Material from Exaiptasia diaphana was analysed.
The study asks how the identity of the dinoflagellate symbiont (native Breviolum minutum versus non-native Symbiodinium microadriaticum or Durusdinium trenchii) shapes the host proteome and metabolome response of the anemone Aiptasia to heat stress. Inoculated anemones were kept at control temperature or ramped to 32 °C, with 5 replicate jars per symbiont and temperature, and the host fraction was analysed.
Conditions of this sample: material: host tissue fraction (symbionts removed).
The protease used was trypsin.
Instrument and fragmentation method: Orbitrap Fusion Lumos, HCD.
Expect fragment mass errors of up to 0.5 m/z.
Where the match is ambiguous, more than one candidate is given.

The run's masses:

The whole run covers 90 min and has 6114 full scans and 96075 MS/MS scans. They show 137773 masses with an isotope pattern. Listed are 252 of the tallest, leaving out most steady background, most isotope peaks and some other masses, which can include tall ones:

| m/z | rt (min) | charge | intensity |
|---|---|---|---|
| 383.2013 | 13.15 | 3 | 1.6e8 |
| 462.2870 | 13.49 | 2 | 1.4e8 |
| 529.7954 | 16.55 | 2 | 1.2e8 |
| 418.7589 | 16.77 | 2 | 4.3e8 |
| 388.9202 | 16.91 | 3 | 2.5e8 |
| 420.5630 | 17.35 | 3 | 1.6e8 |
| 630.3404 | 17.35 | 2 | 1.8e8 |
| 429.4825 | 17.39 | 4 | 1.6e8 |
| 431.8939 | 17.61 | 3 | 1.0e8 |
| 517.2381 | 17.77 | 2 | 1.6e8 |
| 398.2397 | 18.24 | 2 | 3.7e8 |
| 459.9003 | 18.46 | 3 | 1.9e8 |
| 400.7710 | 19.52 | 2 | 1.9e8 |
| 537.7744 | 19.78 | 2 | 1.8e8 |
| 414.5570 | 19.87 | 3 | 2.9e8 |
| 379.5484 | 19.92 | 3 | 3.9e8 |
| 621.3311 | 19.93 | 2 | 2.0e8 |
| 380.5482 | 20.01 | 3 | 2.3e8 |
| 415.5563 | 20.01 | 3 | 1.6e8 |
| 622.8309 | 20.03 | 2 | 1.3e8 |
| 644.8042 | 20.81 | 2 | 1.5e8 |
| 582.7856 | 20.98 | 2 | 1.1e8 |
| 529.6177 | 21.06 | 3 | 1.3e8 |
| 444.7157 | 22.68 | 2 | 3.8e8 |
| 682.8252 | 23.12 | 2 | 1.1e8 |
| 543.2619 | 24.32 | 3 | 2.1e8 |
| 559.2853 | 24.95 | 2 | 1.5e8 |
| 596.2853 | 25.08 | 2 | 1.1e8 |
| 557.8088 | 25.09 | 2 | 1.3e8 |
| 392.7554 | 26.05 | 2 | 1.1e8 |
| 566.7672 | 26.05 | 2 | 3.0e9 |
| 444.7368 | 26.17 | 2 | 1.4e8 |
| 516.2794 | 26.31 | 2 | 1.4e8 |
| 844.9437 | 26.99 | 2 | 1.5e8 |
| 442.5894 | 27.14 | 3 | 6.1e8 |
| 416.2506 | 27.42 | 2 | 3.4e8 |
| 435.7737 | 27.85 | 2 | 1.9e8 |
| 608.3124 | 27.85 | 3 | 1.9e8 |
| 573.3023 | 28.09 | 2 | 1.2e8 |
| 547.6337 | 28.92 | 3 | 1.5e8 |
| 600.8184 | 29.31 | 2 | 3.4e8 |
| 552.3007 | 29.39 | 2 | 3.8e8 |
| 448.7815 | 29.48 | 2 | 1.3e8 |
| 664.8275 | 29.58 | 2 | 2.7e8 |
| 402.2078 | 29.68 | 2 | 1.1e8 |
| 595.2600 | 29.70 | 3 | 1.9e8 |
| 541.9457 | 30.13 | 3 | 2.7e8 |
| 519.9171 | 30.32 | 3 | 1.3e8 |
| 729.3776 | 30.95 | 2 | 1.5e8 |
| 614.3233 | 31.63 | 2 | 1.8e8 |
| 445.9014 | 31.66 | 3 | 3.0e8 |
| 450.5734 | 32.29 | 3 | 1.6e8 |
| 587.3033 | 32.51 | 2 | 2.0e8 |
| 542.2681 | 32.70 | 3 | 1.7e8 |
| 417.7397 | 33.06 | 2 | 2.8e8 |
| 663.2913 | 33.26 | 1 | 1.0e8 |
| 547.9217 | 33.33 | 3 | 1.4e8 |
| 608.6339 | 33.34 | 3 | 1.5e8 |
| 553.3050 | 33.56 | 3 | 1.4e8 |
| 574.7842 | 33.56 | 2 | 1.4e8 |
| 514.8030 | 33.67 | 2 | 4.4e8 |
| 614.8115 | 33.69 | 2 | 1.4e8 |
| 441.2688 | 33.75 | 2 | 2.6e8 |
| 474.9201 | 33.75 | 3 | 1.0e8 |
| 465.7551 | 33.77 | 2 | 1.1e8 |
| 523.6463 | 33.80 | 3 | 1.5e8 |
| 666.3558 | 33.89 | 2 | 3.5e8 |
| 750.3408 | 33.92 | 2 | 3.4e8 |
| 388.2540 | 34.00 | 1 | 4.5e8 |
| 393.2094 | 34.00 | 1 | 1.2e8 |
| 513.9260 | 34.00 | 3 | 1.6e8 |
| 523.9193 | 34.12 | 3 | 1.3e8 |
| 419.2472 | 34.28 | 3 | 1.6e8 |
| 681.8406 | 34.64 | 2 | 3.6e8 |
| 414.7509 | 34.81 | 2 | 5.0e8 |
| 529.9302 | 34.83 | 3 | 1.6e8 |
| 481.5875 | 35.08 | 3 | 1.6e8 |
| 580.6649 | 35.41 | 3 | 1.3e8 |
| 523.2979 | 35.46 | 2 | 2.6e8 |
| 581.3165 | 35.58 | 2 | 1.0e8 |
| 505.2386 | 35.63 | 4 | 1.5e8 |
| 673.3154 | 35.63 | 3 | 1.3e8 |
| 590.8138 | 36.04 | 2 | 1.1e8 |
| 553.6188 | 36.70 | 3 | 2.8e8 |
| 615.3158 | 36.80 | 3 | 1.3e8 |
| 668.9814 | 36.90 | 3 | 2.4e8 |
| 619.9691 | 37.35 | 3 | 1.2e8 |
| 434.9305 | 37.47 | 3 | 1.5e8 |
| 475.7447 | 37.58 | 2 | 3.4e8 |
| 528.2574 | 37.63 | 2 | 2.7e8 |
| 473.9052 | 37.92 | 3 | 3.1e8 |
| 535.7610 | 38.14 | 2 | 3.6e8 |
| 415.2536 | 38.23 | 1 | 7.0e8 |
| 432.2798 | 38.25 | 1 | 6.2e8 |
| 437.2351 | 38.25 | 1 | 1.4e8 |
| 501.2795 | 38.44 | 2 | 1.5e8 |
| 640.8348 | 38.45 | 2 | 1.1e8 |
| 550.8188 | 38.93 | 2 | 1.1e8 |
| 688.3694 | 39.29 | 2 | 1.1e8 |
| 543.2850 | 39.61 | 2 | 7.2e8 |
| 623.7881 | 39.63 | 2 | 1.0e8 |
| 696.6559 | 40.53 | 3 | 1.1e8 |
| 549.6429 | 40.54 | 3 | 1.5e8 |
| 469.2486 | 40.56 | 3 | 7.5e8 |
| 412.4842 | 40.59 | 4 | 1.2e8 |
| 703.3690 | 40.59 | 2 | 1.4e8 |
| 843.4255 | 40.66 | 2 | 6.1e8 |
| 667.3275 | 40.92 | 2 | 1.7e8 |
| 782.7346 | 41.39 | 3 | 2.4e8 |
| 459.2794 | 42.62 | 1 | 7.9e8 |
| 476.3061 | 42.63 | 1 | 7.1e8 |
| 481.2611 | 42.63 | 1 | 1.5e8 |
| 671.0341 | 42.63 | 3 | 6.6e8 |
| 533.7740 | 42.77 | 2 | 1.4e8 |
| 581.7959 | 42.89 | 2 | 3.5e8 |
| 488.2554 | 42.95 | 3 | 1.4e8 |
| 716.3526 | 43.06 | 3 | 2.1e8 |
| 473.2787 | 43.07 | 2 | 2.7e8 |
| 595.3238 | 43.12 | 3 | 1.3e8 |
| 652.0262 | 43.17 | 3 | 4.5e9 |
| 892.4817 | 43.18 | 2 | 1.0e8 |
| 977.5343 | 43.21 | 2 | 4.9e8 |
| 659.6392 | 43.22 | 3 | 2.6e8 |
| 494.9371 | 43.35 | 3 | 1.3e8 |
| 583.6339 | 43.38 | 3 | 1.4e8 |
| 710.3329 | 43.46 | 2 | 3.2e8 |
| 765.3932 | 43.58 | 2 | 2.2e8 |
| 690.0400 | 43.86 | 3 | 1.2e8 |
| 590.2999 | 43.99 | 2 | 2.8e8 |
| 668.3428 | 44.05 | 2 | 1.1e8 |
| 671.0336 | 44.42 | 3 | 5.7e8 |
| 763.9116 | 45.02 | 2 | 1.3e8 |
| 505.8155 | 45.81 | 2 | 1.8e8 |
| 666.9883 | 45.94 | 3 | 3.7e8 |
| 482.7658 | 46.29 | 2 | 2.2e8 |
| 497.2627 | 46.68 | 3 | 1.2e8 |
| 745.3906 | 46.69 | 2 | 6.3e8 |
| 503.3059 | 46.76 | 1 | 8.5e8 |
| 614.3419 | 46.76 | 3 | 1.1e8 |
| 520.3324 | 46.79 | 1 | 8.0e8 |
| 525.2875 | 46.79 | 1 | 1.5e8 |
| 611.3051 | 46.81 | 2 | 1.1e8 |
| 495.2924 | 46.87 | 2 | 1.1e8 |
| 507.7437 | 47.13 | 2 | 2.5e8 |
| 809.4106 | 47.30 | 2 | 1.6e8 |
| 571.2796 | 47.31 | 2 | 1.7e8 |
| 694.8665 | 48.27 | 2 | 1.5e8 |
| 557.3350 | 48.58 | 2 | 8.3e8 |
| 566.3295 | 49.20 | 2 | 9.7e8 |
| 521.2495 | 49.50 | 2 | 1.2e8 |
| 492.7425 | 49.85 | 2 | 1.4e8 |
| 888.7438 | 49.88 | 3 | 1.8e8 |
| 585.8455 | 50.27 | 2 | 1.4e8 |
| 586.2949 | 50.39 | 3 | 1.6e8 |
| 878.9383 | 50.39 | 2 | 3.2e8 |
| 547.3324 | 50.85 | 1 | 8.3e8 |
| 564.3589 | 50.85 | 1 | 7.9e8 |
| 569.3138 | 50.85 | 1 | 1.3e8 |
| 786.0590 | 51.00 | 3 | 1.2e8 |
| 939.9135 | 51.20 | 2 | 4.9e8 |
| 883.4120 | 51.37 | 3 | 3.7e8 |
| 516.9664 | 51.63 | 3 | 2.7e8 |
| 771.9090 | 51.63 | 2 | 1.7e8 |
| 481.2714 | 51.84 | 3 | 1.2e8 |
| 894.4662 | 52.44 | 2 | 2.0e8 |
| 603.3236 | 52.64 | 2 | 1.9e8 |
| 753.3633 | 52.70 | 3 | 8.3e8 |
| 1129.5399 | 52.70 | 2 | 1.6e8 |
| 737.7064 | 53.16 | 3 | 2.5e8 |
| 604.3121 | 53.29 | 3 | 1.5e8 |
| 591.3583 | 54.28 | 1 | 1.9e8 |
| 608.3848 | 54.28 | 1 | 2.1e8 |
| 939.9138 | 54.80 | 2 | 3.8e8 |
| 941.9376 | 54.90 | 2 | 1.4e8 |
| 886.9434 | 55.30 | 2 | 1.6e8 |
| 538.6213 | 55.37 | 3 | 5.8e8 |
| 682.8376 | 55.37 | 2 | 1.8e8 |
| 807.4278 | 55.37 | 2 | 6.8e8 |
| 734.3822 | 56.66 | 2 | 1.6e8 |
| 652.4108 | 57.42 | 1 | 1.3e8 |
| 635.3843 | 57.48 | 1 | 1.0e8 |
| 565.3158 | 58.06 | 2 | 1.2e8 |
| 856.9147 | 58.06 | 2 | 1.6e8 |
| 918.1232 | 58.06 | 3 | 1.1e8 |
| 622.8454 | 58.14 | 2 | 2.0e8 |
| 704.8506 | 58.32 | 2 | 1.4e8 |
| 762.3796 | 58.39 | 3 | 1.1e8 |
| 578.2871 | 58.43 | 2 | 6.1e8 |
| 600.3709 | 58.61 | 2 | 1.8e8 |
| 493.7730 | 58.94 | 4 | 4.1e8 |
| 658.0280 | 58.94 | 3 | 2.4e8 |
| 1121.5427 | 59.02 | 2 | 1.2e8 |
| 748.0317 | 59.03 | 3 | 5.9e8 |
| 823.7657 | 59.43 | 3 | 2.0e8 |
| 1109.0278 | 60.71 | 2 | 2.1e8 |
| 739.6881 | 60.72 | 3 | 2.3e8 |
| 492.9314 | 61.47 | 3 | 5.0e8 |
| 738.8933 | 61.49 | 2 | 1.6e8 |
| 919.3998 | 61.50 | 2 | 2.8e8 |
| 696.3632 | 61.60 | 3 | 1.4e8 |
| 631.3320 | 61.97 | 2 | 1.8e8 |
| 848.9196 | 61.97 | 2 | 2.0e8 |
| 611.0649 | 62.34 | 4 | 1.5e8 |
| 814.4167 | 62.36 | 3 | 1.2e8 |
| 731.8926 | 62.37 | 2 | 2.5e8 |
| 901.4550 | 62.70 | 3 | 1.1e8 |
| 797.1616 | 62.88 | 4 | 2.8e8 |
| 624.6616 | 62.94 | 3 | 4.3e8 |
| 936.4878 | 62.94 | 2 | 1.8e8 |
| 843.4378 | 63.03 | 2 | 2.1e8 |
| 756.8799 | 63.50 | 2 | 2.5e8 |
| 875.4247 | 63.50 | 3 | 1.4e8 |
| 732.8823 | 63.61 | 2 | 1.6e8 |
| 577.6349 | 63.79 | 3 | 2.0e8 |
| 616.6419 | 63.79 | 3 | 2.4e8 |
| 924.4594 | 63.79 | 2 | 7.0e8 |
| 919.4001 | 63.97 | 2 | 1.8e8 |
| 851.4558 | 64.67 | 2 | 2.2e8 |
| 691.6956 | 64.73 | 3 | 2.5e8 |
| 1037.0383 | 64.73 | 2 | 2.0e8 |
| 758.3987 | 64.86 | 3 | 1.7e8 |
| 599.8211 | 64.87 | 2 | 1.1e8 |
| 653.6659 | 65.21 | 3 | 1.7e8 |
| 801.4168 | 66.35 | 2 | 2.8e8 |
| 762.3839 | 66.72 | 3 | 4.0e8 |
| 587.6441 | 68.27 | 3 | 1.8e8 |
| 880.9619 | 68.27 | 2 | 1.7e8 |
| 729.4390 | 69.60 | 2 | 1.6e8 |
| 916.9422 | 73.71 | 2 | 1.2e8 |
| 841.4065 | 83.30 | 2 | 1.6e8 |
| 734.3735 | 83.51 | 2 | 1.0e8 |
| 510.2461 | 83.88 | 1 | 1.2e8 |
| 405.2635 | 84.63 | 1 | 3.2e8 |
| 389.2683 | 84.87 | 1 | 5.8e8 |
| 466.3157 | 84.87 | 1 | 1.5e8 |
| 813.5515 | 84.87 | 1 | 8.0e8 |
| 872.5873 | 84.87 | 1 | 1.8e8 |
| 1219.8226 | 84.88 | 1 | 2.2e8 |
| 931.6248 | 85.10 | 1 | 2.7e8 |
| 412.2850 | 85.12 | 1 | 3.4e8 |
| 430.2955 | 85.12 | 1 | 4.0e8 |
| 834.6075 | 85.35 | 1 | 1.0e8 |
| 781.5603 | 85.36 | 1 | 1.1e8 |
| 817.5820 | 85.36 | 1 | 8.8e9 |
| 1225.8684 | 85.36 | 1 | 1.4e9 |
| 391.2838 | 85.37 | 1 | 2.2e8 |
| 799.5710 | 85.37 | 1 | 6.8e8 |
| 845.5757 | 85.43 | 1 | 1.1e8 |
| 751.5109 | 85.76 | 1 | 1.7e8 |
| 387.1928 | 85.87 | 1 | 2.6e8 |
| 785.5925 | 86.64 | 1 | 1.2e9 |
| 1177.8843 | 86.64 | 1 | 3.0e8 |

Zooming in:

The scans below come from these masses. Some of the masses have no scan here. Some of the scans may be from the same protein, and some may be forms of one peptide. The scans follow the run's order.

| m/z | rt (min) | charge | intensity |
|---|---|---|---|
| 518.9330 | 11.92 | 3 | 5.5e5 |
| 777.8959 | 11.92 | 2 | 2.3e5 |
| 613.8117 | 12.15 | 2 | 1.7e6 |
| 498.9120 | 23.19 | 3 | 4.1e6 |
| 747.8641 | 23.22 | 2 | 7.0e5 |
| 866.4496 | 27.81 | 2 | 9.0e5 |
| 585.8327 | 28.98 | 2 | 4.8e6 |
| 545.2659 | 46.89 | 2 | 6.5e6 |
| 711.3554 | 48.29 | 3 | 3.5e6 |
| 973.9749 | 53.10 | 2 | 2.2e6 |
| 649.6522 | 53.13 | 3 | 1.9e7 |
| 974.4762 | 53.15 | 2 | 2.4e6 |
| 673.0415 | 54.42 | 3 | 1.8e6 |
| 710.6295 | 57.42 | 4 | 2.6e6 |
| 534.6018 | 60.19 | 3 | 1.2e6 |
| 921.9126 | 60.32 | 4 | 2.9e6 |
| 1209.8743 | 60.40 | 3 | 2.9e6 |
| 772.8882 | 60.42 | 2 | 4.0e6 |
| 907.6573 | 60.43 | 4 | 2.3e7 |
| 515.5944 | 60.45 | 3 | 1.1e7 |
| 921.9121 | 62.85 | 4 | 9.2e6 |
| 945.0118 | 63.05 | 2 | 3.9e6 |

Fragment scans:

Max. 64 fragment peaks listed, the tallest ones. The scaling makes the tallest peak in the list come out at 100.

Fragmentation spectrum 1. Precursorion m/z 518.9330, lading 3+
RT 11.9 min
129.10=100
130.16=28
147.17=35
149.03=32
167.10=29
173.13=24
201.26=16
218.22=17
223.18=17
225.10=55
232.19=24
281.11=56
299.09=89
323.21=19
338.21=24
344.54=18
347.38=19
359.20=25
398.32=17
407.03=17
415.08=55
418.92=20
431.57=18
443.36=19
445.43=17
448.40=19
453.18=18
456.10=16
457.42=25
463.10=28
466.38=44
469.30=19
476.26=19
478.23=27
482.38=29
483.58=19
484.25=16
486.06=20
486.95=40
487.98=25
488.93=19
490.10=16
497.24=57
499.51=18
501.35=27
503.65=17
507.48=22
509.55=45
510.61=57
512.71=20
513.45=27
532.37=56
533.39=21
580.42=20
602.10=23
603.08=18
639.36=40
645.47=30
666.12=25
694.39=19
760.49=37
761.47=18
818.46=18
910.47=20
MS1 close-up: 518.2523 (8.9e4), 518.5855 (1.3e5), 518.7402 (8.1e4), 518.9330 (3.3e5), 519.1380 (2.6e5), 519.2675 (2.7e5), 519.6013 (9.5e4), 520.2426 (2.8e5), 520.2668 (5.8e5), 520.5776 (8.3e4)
Annotated peaks: 147.17 [y1], 218.22 [y2], 347.38 [y3], 532.37 [y5], 645.47 [y6], 323.21 [y6++], 760.49 [y7], 431.57 [y8++], 666.12 [y12++], 225.10 [b2], 338.21 [b3], 466.38 [b4], 580.42 [b5], 694.39 [b6], 398.32 [b7++], 910.47 [b8], 456.10 [b8++], 129.10 [y1-H2O], 533.39 [y5 13C], 761.47 [y7 13C]
Sequence: SHIQNNTDIGKEAK 99%
Protein: GTP:AMP phosphotransferase, mitochondrial (A0A913Y647)

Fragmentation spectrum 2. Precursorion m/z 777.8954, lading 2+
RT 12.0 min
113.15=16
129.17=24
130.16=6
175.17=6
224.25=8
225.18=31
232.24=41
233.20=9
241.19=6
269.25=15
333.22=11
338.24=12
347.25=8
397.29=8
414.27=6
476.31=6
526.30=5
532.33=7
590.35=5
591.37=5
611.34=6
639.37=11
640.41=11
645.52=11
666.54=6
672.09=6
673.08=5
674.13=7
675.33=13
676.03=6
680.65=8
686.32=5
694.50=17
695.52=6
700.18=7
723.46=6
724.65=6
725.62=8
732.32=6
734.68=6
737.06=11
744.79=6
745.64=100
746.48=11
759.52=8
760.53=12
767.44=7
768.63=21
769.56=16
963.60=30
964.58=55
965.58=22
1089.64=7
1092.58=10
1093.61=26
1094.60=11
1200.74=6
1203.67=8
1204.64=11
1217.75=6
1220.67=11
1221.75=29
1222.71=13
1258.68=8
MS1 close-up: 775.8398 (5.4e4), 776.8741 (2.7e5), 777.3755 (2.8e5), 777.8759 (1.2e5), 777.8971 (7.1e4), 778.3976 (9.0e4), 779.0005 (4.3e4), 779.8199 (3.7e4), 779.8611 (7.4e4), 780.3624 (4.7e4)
The same neutral mass as scan 1, in a different charge state and at about the same time. Recurring here: that scan's b2, b3, b6, y3, y5, y6 and y7.
Annotated peaks: 347.25 [y3], 532.33 [y5], 645.52 [y6], 760.53 [y7], 1089.64 [y10], 1217.75 [y11], 734.68 [y13++], 225.18 [b2], 338.24 [b3], 694.50 [b6], 129.17 [y1-H2O], 1200.74 [y11-NH3], 767.44 [a7], 695.52 [b6 13C]
Sequence: SHIQNNTDIGKEAK 99%
Protein: GTP:AMP phosphotransferase, mitochondrial (A0A913Y647)

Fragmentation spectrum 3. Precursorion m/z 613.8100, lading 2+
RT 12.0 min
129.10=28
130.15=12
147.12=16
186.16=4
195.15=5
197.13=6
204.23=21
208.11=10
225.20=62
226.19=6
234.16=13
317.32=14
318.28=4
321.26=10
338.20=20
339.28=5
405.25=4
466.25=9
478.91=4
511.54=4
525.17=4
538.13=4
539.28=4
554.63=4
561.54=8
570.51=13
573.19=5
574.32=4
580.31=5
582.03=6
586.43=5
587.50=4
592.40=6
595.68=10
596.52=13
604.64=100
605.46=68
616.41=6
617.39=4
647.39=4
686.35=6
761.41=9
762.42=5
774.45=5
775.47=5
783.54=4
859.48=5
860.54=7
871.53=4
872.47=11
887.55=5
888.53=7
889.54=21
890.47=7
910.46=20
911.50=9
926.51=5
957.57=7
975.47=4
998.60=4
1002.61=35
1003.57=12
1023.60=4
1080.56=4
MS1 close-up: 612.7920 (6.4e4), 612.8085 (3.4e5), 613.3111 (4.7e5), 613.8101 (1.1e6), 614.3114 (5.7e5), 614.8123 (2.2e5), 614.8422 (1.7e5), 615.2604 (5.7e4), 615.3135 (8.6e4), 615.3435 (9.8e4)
Relative to scan 2, this peptide measures about 328.17 Da lighter. The peaks in common include that scan's b2 and b3. Moved by the same mass, divided by the ion's charge: scan 2's y5 to 204.23 (y2 here), y6 to 317.32 (y3 here), y10 to 761.41 (y7 here), y11 to 889.54 (y8 here), y13++ to 570.51 (y10++ here).
Annotated peaks: 147.12 [y1], 204.23 [y2], 317.32 [y3], 647.39 [y6], 761.41 [y7], 889.54 [y8], 1002.61 [y9], 570.51 [y10++], 225.20 [b2], 338.20 [b3], 466.25 [b4], 580.31 [b5], 910.46 [b8], 1023.60 [b9], 1080.56 [b10], 129.10 [y1-H2O], 186.16 [y2-H2O], 871.53 [y8-H2O], 872.47 [y8-NH3], 208.11 [b2-NH3], 321.26 [b3-NH3], 197.13 [a2], 604.64 [prec-H2O++], 762.42 [y7 13C], 890.47 [y8 13C], 911.50 [b8 13C], 1003.57 [y9 13C]
Sequence: SHIQNNTDIGK 99%
Protein: GTP:AMP phosphotransferase, mitochondrial (A0A913Y647)

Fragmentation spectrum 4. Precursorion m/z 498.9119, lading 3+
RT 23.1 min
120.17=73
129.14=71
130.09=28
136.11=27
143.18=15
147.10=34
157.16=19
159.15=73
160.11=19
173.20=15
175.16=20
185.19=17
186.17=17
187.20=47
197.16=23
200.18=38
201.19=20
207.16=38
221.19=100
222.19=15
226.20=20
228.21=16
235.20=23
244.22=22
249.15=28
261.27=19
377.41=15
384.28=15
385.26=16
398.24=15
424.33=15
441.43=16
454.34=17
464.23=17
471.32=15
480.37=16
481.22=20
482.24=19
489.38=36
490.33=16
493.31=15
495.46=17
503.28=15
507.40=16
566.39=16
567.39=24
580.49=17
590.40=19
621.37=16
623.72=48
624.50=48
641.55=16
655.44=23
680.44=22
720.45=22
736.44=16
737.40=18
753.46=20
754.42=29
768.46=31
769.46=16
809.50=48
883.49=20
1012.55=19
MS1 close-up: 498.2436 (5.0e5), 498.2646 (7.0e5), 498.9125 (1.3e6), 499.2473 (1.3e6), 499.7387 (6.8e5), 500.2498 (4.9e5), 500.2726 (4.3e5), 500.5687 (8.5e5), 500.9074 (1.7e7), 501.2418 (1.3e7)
Annotated peaks: 147.10 [y1], 261.27 [y2], 398.24 [y3], 655.44 [y5], 754.42 [y6], 883.49 [y7], 1012.55 [y8], 580.49 [y9++], 623.72 [y10++], 249.15 [b2], 129.14 [y1-H2O], 244.22 [y2-NH3], 221.19 [a2], 493.31 [prec-H2O+++], 120.17 [immonium F]
Sequence: TFSFEEVKEHNK 99%
Protein: Cytochrome b5 (A0A913Y7J6)

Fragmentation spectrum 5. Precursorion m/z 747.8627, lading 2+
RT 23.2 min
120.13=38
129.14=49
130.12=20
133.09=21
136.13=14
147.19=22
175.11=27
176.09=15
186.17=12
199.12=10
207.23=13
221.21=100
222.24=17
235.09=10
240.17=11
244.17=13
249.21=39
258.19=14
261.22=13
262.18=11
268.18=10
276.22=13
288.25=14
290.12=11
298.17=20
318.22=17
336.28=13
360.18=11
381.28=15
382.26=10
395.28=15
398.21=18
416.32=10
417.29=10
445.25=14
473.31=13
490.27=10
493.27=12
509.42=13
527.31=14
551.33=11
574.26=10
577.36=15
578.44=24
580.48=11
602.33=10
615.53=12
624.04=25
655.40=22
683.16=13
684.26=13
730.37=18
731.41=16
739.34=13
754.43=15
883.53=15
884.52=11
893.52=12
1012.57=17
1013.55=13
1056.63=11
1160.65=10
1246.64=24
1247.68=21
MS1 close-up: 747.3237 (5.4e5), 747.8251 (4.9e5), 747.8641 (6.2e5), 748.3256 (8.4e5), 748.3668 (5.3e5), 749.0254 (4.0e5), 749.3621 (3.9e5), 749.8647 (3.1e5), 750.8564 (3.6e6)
The same neutral mass as scan 4, at another charge and at about the same time. Shared peaks include scan 4's y2, y3, y5, y6, y7, y8, y9++ and y10++.
Annotated peaks: 147.19 [y1], 261.22 [y2], 398.21 [y3], 527.31 [y4], 655.40 [y5], 754.43 [y6], 883.53 [y7], 1012.57 [y8], 580.48 [y9++], 1246.64 [y10], 624.04 [y10++], 249.21 [b2], 336.28 [b3], 129.14 [y1-H2O], 244.17 [y2-NH3], 381.28 [y3-NH3], 318.22 [b3-H2O], 221.21 [a2], 120.13 [immonium F], 1013.55 [y8 13C], 1247.68 [y10 13C]
Sequence: TFSFEEVKEHNK 99%
Protein: Cytochrome b5 (A0A913Y7J6)

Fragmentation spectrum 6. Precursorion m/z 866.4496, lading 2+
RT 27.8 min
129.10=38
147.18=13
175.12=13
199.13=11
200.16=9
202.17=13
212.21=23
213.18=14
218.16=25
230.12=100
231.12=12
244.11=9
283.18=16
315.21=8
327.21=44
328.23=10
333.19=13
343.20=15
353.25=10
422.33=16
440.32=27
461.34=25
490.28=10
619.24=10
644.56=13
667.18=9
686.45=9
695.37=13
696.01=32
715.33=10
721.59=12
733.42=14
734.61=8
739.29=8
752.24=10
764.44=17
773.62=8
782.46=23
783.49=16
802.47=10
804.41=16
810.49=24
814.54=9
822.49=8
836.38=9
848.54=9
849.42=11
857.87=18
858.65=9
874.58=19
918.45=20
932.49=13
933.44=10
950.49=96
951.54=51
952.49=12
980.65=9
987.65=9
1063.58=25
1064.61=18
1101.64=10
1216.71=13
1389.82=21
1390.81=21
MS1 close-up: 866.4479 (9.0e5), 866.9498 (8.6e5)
Annotated peaks: 147.18 [y1], 218.16 [y2], 333.19 [y3], 461.34 [y4], 739.29 [y6], 950.49 [y8], 1063.58 [y9], 1389.82 [y12], 695.37 [y12++], 752.24 [y13++], 230.12 [b2], 343.20 [b3], 440.32 [b4], 782.46 [b7], 129.10 [y1-H2O], 836.38 [y7-NH3], 932.49 [y8-H2O], 422.33 [b4-H2O], 764.44 [b7-H2O], 202.17 [a2], 315.21 [a3 or y3-H2O], 951.54 [y8 13C], 1064.61 [y9 13C], 1390.81 [y12 13C]
Sequence: DNLPTKLPNYDKDAK 99%
Protein: Cytochrome b5 (A0A913Y7J6)

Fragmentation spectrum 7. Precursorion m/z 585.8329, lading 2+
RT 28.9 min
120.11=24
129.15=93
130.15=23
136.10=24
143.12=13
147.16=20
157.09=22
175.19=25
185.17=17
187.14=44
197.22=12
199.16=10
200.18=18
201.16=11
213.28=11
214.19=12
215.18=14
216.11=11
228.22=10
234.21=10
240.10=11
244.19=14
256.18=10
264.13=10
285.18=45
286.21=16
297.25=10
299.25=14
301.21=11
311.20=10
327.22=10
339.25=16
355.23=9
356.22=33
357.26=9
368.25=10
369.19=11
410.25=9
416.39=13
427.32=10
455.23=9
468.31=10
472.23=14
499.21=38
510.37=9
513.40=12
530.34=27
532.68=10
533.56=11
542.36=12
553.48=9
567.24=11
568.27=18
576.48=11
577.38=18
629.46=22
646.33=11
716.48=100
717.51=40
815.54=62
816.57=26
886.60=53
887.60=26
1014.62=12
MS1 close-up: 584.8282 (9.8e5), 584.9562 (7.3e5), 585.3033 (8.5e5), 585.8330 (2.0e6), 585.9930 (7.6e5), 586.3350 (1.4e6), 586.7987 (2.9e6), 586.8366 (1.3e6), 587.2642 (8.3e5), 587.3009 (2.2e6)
Annotated peaks: 175.19 [y1], 416.39 [y3], 530.34 [y4], 629.46 [y5], 716.48 [y6], 815.54 [y7], 886.60 [y8], 1014.62 [y9], 157.09 [b2], 285.18 [b3], 356.22 [b4], 455.23 [b5], 542.36 [b6], 339.25 [b4-NH3], 129.15 [a2], 357.26 [b4 13C], 717.51 [y6 13C], 816.57 [y7 13C], 887.60 [y8 13C]
Sequence: GVQAVSVNIQR 99%
Protein: ShKT domain-containing protein (A0A913XW18)

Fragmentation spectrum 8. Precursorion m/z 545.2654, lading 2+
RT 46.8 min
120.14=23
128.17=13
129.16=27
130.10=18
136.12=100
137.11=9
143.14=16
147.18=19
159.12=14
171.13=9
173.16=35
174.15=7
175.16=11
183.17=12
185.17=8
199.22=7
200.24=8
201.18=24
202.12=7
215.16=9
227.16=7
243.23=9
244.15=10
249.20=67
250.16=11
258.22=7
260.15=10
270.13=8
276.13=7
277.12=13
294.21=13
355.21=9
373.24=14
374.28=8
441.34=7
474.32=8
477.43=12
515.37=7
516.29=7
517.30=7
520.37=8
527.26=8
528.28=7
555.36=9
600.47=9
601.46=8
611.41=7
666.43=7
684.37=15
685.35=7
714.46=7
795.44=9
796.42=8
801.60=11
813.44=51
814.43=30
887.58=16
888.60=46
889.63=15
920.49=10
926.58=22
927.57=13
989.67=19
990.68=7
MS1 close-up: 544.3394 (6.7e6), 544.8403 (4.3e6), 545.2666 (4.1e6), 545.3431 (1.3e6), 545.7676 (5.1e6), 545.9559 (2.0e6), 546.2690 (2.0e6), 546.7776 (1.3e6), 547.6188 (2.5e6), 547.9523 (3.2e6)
Annotated peaks: 147.18 [y1], 294.21 [y2], 441.34 [y3], 555.36 [y4], 684.37 [y5], 813.44 [y6], 926.58 [y7], 277.12 [b2], 129.16 [y1-H2O], 276.13 [y2-H2O], 666.43 [y5-H2O], 795.44 [y6-H2O], 517.30 [b4-H2O], 249.20 [a2], 120.14 [immonium F], 685.35 [y5 13C], 814.43 [y6 13C], 927.57 [y7 13C]
Sequence: YLEENFFK 99%
Protein: GTP:AMP phosphotransferase, mitochondrial (A0A913Y647)

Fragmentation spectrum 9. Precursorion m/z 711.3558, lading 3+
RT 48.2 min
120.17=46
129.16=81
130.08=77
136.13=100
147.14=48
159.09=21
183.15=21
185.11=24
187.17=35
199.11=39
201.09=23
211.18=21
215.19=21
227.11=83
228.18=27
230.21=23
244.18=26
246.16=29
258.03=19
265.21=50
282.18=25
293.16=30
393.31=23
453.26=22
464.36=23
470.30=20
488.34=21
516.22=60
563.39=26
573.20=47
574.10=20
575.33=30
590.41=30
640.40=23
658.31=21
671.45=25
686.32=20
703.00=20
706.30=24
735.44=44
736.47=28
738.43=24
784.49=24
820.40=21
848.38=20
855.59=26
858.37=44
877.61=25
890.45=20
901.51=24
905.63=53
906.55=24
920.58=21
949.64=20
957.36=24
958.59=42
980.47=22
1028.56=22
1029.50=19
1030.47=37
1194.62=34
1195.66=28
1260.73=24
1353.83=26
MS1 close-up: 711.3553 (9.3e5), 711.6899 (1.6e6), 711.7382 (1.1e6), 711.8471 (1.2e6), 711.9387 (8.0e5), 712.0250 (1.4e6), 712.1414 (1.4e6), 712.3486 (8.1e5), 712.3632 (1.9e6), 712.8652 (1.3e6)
Annotated peaks: 147.14 [y1], 488.34 [y4], 575.33 [y5], 738.43 [y6], 901.51 [y7], 1030.47 [y8], 516.22 [y8++], 1353.83 [y11], 920.58 [y15++], 293.16 [b2], 129.16 [y1-H2O], 244.18 [y2-NH3], 470.30 [y4-H2O], 563.39 [y9-H2O++], 858.37 [b7-H2O], 265.21 [a2], 136.13 [immonium Y]
Sequence: YEEQTKPLIEYYSNLNK 99%
Protein: GTP:AMP phosphotransferase, mitochondrial (A0A913Y647)

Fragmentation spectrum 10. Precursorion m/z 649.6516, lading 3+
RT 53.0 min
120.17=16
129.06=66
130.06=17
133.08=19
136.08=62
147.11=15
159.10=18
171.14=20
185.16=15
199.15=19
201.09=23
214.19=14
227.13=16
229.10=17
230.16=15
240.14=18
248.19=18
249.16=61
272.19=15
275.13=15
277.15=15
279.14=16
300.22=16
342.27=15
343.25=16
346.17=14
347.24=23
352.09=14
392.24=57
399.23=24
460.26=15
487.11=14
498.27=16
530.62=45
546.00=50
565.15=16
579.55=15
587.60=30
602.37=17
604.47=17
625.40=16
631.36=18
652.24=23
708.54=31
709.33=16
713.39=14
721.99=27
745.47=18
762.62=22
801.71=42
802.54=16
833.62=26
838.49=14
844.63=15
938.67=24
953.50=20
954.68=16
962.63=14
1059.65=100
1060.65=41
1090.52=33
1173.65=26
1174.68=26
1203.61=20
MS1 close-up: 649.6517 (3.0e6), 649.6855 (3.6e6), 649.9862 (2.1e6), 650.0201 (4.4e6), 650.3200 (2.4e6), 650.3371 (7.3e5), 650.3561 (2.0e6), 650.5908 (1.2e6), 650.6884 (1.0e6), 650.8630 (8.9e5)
Annotated peaks: 147.11 [y1], 248.19 [y2], 347.24 [y3], 625.40 [y5], 838.49 [y7], 953.50 [y8], 1090.52 [y9], 546.00 [y9++], 1203.61 [y10], 602.37 [y10++], 708.54 [y12++], 801.71 [y13++], 938.67 [y16++], 129.06 [b2], 346.17 [b4], 136.08 [immonium Y], 159.10 [immonium W]
Sequence: AGGC(cam)WLVIHDNVYDVTK 99%
Protein: Cytochrome b5 (A0A913Y7J6)

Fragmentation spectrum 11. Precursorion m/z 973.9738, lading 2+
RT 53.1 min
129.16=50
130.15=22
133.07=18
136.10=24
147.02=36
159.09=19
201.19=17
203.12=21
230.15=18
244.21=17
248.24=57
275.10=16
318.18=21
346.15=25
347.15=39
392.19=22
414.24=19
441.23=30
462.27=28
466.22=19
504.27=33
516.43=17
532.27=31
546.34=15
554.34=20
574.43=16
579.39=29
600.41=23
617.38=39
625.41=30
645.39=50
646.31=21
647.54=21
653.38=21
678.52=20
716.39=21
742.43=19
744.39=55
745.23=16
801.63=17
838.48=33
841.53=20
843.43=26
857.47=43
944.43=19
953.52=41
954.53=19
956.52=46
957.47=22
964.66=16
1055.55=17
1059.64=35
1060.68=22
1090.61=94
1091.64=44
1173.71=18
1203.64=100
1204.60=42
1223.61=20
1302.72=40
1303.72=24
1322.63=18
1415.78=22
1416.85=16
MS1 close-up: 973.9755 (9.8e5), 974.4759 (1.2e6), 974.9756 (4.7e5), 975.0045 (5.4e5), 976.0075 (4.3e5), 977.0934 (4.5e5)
Same neutral mass as scan 10, at another charge and at about the same time. Shared peaks include that scan's y2, y3, y5, y7, y8, y9, y10 and y13++.
Annotated peaks: 147.02 [y1], 248.24 [y2], 347.15 [y3], 462.27 [y4], 625.41 [y5], 838.48 [y7], 953.52 [y8], 1090.61 [y9], 1203.64 [y10], 1302.72 [y11], 1415.78 [y12], 801.63 [y13++], 129.16 [b2], 346.15 [b4], 532.27 [b5], 645.39 [b6], 744.39 [b7], 857.47 [b8], 1223.61 [b11], 1322.63 [b12], 230.15 [y2-H2O], 318.18 [a4], 504.27 [a5], 617.38 [a6], 716.39 [a7], 136.10 [immonium Y], 159.09 [immonium W], 646.31 [b6 13C], 745.23 [b7 13C], 954.53 [y8 13C], 1091.64 [y9 13C], 1204.60 [y10 13C], 1303.72 [y11 13C], 1416.85 [y12 13C]
Sequence: AGGC(cam)WLVIHDNVYDVTK 99%
Protein: Cytochrome b5 (A0A913Y7J6)

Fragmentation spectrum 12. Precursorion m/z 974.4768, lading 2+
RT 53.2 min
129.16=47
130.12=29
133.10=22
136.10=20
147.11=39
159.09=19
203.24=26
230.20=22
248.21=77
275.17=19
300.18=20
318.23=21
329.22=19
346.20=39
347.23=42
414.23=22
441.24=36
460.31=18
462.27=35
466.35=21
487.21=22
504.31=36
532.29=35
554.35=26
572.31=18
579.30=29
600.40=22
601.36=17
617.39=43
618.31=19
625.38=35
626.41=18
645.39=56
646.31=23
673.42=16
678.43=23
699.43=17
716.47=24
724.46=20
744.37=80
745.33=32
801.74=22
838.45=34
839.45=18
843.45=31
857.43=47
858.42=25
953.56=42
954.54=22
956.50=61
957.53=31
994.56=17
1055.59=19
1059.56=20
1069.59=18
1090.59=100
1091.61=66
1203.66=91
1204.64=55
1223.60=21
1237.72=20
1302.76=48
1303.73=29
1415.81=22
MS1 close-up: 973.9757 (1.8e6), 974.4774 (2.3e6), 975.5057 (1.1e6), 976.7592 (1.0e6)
Annotated peaks: 147.11 [y1], 248.21 [y2], 347.23 [y3], 462.27 [y4], 625.38 [y5], 724.46 [y6], 838.45 [y7], 953.56 [y8], 1090.59 [y9], 1203.66 [y10], 1302.76 [y11], 1415.81 [y12], 801.74 [y13++], 129.16 [b2], 346.20 [b4], 532.29 [b5], 645.39 [b6], 744.37 [b7], 857.43 [b8], 994.56 [b9], 1223.60 [b11], 230.20 [y2-H2O], 699.43 [y12-H2O++], 318.23 [a4], 504.31 [a5], 617.39 [a6], 716.47 [a7], 329.22 [y3-H2O or b4-NH3], 136.10 [immonium Y], 159.09 [immonium W], 626.41 [y5 13C], 646.31 [b6 13C], 745.33 [b7 13C], 858.42 [b8 13C], 954.54 [y8 13C], 1091.61 [y9 13C], 1204.64 [y10 13C], 1303.73 [y11 13C]
Sequence: AGGC(cam)WLVIHDNVYDVTK selected as M+1 99%
Protein: Cytochrome b5 (A0A913Y7J6)

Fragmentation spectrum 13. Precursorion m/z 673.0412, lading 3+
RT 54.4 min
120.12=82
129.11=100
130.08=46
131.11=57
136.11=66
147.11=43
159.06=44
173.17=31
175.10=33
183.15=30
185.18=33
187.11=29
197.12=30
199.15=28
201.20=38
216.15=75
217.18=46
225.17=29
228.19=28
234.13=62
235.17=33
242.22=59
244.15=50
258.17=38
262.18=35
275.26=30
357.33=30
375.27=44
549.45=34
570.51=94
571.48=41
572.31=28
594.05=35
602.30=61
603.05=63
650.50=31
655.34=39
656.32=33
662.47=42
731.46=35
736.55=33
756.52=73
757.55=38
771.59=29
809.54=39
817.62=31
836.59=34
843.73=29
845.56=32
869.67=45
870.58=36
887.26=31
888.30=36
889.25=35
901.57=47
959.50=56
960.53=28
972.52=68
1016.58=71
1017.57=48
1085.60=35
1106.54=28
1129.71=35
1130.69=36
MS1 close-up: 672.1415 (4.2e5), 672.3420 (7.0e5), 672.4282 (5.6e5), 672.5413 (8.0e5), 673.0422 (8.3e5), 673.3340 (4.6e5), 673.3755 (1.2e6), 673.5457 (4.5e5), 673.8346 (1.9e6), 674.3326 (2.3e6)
Annotated peaks: 147.11 [y1], 275.26 [y2], 570.51 [y5], 756.52 [y6], 869.67 [y7], 771.59 [y14++], 242.22 [b2], 225.17 [b2-NH3], 120.12 [immonium F], 159.06 [immonium W], 571.48 [y5 13C], 757.55 [y6 13C]
Sequence: LQSFAGTETNVIWPVVKK 90%
Protein: GTP:AMP phosphotransferase, mitochondrial (A0A913Y647)

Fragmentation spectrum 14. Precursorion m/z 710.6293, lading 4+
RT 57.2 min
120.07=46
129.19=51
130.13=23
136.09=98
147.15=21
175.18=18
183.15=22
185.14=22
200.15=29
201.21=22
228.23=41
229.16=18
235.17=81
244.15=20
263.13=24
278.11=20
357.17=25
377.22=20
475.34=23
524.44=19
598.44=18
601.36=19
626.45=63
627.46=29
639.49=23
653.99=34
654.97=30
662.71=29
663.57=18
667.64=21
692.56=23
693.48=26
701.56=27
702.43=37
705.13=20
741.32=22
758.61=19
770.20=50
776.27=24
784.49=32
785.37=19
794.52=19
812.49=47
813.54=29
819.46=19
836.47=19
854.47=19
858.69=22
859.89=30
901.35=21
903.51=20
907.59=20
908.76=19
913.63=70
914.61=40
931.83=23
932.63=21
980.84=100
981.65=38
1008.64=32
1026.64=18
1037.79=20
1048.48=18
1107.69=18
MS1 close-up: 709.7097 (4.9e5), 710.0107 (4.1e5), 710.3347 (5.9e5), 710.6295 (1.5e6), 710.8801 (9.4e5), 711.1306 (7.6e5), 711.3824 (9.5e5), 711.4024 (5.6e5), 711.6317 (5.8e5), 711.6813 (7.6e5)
Annotated peaks: 175.18 [y1], 626.45 [y5], 812.49 [y7], 913.63 [y8], 1026.64 [y9], 770.20 [y14++], 819.46 [y15++], 980.84 [y18++], 1037.79 [y19++], 741.32 [y20+++], 784.49 [y21+++], 859.89 [y23+++], 263.13 [b2], 377.22 [b3], 907.59 [b16++], 1107.69 [b20++], 794.52 [y7-H2O], 601.36 [b5-H2O], 235.17 [a2], 120.07 [immonium F], 136.09 [immonium Y], 627.46 [y5 13C], 813.54 [y7 13C], 914.61 [y8 13C]
Sequence: VYNLEFNPPKVPGKDDITGEPLIQR 99%
Protein: a variant or close relative of GTP:AMP phosphotransferase, mitochondrial (A0A913Y647)

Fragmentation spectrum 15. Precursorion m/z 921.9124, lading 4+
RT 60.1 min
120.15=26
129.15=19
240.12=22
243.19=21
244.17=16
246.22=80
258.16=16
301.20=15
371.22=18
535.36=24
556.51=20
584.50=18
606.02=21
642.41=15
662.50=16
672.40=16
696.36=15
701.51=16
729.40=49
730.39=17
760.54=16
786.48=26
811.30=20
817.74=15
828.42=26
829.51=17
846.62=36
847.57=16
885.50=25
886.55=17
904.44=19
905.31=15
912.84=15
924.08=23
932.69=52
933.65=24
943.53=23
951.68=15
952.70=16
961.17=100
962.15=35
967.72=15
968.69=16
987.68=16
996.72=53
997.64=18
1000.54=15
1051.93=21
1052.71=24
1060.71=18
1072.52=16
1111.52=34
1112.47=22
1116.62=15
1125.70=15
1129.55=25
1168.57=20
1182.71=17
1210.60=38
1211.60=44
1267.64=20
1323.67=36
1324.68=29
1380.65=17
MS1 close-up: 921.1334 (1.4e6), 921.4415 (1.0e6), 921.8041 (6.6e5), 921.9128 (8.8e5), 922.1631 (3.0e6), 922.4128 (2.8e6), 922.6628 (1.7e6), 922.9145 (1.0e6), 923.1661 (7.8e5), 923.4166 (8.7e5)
Annotated peaks: 246.22 [y2], 535.36 [y5], 729.40 [y6], 786.48 [y7], 885.50 [y8], 1000.54 [y9], 1129.55 [y10], 760.54 [y13++], 846.62 [y15++], 932.69 [y17++], 961.17 [y18++], 996.72 [y19++], 1060.71 [y20++], 642.41 [b5], 1111.52 [b10], 556.51 [b10++], 1210.60 [b11], 606.02 [b11++], 1323.67 [b12], 662.50 [b12++], 243.19 [b2-H2O], 120.15 [immonium F], 730.39 [y6 13C], 886.55 [y8 13C], 1324.68 [b12 13C]
Sequence: FLDEHPGGEEVLLEQAGGDATENFEDVGH(cam)SSDAR 30% / FLDEHPGGEEVLLEQAGGDATENFE(cam)DVGHSSDAR 15% / FLDEHPGGEEVLLEQAGGDATENFED(cam)VGHSSDAR 15% / FLDEHPGGEEVLLEQAGGDATE(cam)NFEDVGHSSDAR 10%
Protein: Cytochrome b5 (A0A913Y7J6), if the peptide is right

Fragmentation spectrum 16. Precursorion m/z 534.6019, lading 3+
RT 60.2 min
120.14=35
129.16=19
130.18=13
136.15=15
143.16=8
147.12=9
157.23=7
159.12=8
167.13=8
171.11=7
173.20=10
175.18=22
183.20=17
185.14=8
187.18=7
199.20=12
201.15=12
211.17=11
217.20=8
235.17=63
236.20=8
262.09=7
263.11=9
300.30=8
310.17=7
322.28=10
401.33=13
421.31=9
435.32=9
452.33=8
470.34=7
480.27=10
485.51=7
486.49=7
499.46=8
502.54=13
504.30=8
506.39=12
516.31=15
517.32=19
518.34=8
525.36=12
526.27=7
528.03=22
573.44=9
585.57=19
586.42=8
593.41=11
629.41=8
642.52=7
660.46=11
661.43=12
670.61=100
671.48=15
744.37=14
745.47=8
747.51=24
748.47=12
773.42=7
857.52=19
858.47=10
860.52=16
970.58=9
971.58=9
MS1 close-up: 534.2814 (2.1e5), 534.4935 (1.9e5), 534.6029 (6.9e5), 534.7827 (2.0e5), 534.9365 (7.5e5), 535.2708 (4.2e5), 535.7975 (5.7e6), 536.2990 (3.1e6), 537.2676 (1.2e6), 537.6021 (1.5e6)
Annotated peaks: 175.18 [y1], 401.33 [y3], 201.15 [y3++], 516.31 [y4], 573.44 [y5], 660.46 [y6], 747.51 [y7], 860.52 [y8], 528.03 [y9++], 585.57 [y10++], 670.61 [y12++], 744.37 [y13++], 263.11 [b2], 217.20 [b4++], 157.23 [y1-H2O], 506.39 [b9-H2O++], 235.17 [a2], 120.14 [immonium F], 748.47 [y7 13C]
Sequence: DFGLDH(cam)LSSGDLLR 70%
Protein: GTP:AMP phosphotransferase, mitochondrial (A0A913Y647), if the peptide is right

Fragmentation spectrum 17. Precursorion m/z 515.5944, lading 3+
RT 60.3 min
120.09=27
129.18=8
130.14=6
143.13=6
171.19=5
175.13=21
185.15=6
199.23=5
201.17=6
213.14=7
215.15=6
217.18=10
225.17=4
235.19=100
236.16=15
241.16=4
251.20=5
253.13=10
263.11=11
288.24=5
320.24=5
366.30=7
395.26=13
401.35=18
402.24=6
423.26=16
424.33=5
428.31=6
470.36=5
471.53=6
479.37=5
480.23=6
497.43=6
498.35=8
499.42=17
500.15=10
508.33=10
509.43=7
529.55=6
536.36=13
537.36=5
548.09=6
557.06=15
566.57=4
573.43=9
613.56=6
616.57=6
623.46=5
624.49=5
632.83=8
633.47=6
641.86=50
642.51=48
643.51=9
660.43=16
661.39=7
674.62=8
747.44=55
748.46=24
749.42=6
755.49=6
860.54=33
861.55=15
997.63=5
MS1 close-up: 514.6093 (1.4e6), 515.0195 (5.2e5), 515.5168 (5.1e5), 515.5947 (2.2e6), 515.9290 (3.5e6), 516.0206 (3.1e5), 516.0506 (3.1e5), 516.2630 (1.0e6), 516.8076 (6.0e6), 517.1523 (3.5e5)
Annotated peaks: 175.13 [y1], 288.24 [y2], 401.35 [y3], 201.17 [y3++], 573.43 [y5], 660.43 [y6], 747.44 [y7], 860.54 [y8], 997.63 [y9], 499.42 [y9++], 557.06 [y10++], 613.56 [y11++], 641.86 [y12++], 263.11 [b2], 320.24 [b3], 217.18 [b4++], 498.35 [y4-H2O], 235.19 [a2], 120.09 [immonium F], 402.24 [y3 13C], 661.39 [y6 13C], 748.46 [y7 13C], 861.55 [y8 13C]
Sequence: DFGLDHLSSGDLLR 99%
Protein: GTP:AMP phosphotransferase, mitochondrial (A0A913Y647)

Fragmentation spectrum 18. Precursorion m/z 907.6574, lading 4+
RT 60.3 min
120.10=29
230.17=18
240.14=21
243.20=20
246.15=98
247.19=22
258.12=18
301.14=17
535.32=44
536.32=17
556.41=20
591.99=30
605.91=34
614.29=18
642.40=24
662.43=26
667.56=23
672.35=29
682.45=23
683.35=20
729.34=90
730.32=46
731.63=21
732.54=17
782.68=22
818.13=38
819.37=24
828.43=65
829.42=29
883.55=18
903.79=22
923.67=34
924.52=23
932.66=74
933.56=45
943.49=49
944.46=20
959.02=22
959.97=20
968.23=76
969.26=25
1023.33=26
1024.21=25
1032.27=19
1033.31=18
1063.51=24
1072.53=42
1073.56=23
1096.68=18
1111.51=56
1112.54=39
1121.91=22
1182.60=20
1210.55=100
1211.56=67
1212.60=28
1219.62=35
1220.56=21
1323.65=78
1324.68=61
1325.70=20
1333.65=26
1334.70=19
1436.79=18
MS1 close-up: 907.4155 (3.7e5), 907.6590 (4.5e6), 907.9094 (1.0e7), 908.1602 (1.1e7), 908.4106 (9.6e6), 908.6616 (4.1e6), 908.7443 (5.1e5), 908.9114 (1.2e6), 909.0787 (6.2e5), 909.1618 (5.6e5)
Annotated peaks: 246.15 [y2], 535.32 [y5], 672.35 [y6], 729.34 [y7], 828.43 [y8], 943.49 [y9], 1072.53 [y10], 1219.62 [y11], 1333.65 [y12], 667.56 [y12++], 818.13 [y15++], 932.66 [y18++], 968.23 [y19++], 1096.68 [y21++], 642.40 [b5], 1111.51 [b10], 556.41 [b10++], 1210.55 [b11], 605.91 [b11++], 662.43 [b12++], 1436.79 [b13], 959.02 [y19-H2O++], 243.20 [b2-H2O], 614.29 [a5], 1182.60 [a11], 1323.65 [b12 or y25++], 120.10 [immonium F], 536.32 [y5 13C], 730.32 [y7 13C], 829.42 [y8 13C], 944.46 [y9 13C], 1073.56 [y10 13C], 1112.54 [b10 13C], 1211.56 [b11 13C], 1220.56 [y11 13C], 1334.70 [y12 13C]
Sequence: FLDEHPGGEEVLLEQAGGDATENFEDVGHSSDAR 99%
Protein: Cytochrome b5 (A0A913Y7J6)

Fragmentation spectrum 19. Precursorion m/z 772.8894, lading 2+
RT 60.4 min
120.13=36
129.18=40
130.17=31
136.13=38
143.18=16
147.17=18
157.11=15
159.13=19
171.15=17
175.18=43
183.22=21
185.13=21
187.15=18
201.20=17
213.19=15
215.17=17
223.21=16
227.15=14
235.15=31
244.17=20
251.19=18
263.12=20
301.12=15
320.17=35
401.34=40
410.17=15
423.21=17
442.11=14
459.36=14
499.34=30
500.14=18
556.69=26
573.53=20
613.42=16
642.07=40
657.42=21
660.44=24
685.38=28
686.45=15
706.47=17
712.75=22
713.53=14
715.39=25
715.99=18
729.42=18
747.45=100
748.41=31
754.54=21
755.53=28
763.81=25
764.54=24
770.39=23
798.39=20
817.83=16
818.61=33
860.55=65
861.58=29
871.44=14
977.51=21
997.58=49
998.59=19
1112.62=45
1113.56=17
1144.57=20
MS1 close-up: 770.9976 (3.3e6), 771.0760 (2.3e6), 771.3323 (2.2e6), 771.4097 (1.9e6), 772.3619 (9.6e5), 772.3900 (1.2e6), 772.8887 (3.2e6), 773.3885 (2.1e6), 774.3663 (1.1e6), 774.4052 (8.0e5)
The same neutral mass as scan 17, in a different charge state and at about the same time. Shared peaks include scan 17's y3, y5, y6, y7, y8, y9, y11++ and y12++.
Annotated peaks: 175.18 [y1], 401.34 [y3], 573.53 [y5], 660.44 [y6], 747.45 [y7], 860.55 [y8], 997.58 [y9], 1112.62 [y10], 613.42 [y11++], 642.07 [y12++], 715.39 [y13++], 263.12 [b2], 320.17 [b3], 685.38 [b6], 798.39 [b7], 1144.57 [b11], 157.11 [y1-H2O], 729.42 [y7-H2O], 235.15 [a2], 657.42 [a6], 770.39 [a7], 499.34 [y9++ or y4-NH3], 763.81 [prec-H2O++], 120.13 [immonium F], 686.45 [b6 13C], 748.41 [y7 13C], 861.58 [y8 13C], 998.59 [y9 13C], 1113.56 [y10 13C]
Sequence: DFGLDHLSSGDLLR 99%
Protein: GTP:AMP phosphotransferase, mitochondrial (A0A913Y647)

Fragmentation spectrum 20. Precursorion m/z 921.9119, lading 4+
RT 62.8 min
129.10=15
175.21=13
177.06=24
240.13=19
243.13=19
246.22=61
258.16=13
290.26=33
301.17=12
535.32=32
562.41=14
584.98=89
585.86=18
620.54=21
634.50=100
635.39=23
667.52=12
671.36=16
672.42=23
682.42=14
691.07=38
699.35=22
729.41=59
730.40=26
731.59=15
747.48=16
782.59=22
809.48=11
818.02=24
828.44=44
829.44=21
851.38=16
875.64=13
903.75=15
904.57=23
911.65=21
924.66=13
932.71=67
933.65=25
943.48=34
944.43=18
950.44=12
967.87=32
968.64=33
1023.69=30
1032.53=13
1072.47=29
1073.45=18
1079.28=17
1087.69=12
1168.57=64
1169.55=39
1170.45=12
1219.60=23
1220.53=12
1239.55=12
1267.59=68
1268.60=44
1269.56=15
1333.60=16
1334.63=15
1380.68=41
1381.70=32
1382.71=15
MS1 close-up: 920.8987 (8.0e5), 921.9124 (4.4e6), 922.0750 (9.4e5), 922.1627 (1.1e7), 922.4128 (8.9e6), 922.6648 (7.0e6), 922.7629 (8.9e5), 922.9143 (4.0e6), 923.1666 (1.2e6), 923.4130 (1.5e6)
Annotated peaks: 175.21 [y1], 246.22 [y2], 535.32 [y5], 672.42 [y6], 729.41 [y7], 828.44 [y8], 943.48 [y9], 1072.47 [y10], 1219.60 [y11], 1333.60 [y12], 667.52 [y12++], 782.59 [y14++], 818.02 [y15++], 875.64 [y16++], 932.71 [y18++], 967.87 [y19++], 699.35 [b5], 1168.57 [b10], 584.98 [b10++], 1267.59 [b11], 634.50 [b11++], 1380.68 [b12], 691.07 [b12++], 747.48 [b13++], 911.65 [b16++], 968.64 [b18++], 1087.69 [y21-H2O++], 243.13 [b2-H2O], 671.36 [a5], 730.40 [y7 13C], 829.44 [y8 13C], 944.43 [y9 13C], 1073.45 [y10 13C], 1169.55 [b10 13C], 1220.53 [y11 13C], 1268.60 [b11 13C], 1334.63 [y12 13C], 1381.70 [b12 13C]
Sequence: FLDEH(cam)PGGEEVLLEQAGGDATENFEDVGHSSDAR 30% / (cam)-FLDEHPGGEEVLLEQAGGDATENFEDVGHSSDAR 15% / FLDE(cam)HPGGEEVLLEQAGGDATENFEDVGHSSDAR 10% / FLD(cam)EHPGGEEVLLEQAGGDATENFEDVGHSSDAR 5%
Protein: Cytochrome b5 (A0A913Y7J6), if the peptide is right

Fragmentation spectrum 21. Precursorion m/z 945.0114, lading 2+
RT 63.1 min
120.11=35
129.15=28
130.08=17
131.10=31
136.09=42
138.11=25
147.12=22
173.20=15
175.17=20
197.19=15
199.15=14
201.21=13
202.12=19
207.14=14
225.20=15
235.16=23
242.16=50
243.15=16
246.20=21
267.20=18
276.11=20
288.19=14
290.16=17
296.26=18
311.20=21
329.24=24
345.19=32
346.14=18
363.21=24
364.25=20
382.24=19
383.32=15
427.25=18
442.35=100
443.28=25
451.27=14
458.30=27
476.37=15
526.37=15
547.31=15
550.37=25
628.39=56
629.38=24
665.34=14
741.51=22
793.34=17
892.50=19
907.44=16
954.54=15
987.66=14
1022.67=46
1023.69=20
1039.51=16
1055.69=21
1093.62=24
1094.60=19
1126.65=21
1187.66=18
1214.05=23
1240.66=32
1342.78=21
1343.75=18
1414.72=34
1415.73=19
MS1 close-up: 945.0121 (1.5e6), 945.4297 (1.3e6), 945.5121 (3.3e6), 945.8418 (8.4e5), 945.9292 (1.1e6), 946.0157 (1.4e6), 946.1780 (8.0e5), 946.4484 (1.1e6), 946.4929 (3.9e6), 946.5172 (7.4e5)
Relative to scan 13, the neutral mass is about 128.09 Da lighter. Shared peaks include scan 13's b2 and y1. Shifted by that mass: scan 13's y5 to 442.35 (y4 here), y6 to 628.39 (y5 here), y7 to 741.51 (y6 here).
Annotated peaks: 147.12 [y1], 246.20 [y2], 345.19 [y3], 442.35 [y4], 628.39 [y5], 741.51 [y6], 954.54 [y8], 1055.69 [y9], 1342.78 [y12], 242.16 [b2], 329.24 [b3], 476.37 [b4], 547.31 [b5], 129.15 [y1-H2O], 225.20 [b2-NH3], 311.20 [b3-H2O], 458.30 [b4-H2O], 907.44 [a9], 120.11 [immonium F], 443.28 [y4 13C], 629.38 [y5 13C], 1343.75 [y12 13C]
Sequence: LQSFAGTETNVIWPVVK 99%
Protein: GTP:AMP phosphotransferase, mitochondrial (A0A913Y647)

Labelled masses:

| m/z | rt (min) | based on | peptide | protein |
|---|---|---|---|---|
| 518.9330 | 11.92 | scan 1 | SHIQNNTDIGKEAK | GTP:AMP phosphotransferase, mitochondrial (A0A913Y647) |
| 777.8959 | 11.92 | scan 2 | SHIQNNTDIGKEAK | GTP:AMP phosphotransferase, mitochondrial (A0A913Y647) |
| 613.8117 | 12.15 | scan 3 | SHIQNNTDIGK | GTP:AMP phosphotransferase, mitochondrial (A0A913Y647) |
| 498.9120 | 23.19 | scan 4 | TFSFEEVKEHNK | Cytochrome b5 (A0A913Y7J6) |
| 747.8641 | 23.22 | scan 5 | TFSFEEVKEHNK | Cytochrome b5 (A0A913Y7J6) |
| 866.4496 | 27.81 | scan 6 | DNLPTKLPNYDKDAK | Cytochrome b5 (A0A913Y7J6) |
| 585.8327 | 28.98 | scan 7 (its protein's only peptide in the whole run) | GVQAVSVNIQR | ShKT domain-containing protein (A0A913XW18) (rests on one peptide) |
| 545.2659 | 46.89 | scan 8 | YLEENFFK | GTP:AMP phosphotransferase, mitochondrial (A0A913Y647) |
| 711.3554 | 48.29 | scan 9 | YEEQTKPLIEYYSNLNK | GTP:AMP phosphotransferase, mitochondrial (A0A913Y647) |
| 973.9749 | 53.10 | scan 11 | AGGC(cam)WLVIHDNVYDVTK | Cytochrome b5 (A0A913Y7J6) |
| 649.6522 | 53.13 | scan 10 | AGGC(cam)WLVIHDNVYDVTK | Cytochrome b5 (A0A913Y7J6) |
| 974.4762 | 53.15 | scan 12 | AGGC(cam)WLVIHDNVYDVTK selected as M+1 | Cytochrome b5 (A0A913Y7J6) |
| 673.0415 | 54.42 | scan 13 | LQSFAGTETNVIWPVVKK | GTP:AMP phosphotransferase, mitochondrial (A0A913Y647) |
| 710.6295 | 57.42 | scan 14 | VYNLEFNPPKVPGKDDITGEPLIQR | a variant or close relative of GTP:AMP phosphotransferase, mitochondrial (A0A913Y647) |
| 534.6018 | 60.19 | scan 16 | DFGLDH(cam)LSSGDLLR (uncertain) | GTP:AMP phosphotransferase, mitochondrial (A0A913Y647), if the peptide is right |
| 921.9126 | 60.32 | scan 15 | FLDEHPGGEEVLLEQAGGDATENFEDVGH(cam)SSDAR (only a guess) | Cytochrome b5 (A0A913Y7J6), if the peptide is right |
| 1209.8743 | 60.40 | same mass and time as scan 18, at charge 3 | FLDEHPGGEEVLLEQAGGDATENFEDVGHSSDAR | Cytochrome b5 (A0A913Y7J6) |
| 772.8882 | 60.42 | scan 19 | DFGLDHLSSGDLLR | GTP:AMP phosphotransferase, mitochondrial (A0A913Y647) |
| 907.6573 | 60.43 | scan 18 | FLDEHPGGEEVLLEQAGGDATENFEDVGHSSDAR | Cytochrome b5 (A0A913Y7J6) |
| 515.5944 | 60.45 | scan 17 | DFGLDHLSSGDLLR | GTP:AMP phosphotransferase, mitochondrial (A0A913Y647) |
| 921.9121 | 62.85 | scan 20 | FLDEH(cam)PGGEEVLLEQAGGDATENFEDVGHSSDAR (only a guess) | Cytochrome b5 (A0A913Y7J6), if the peptide is right |
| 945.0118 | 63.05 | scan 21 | LQSFAGTETNVIWPVVK | GTP:AMP phosphotransferase, mitochondrial (A0A913Y647) |

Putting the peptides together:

- Scans 1, 2, 3, 8, 9, 13, 14, 17, 19 and 21: 8 peptides of GTP:AMP phosphotransferase, mitochondrial (A0A913Y647) or of its close relatives. Scan 16 may belong here too.
- Scans 4, 5, 6, 10, 11, 12 and 18: 4 peptides of Cytochrome b5 (A0A913Y7J6). These scans cover residues 20-82 and 100-114 of its 144 residues. Scans 15 and 20 may belong here too.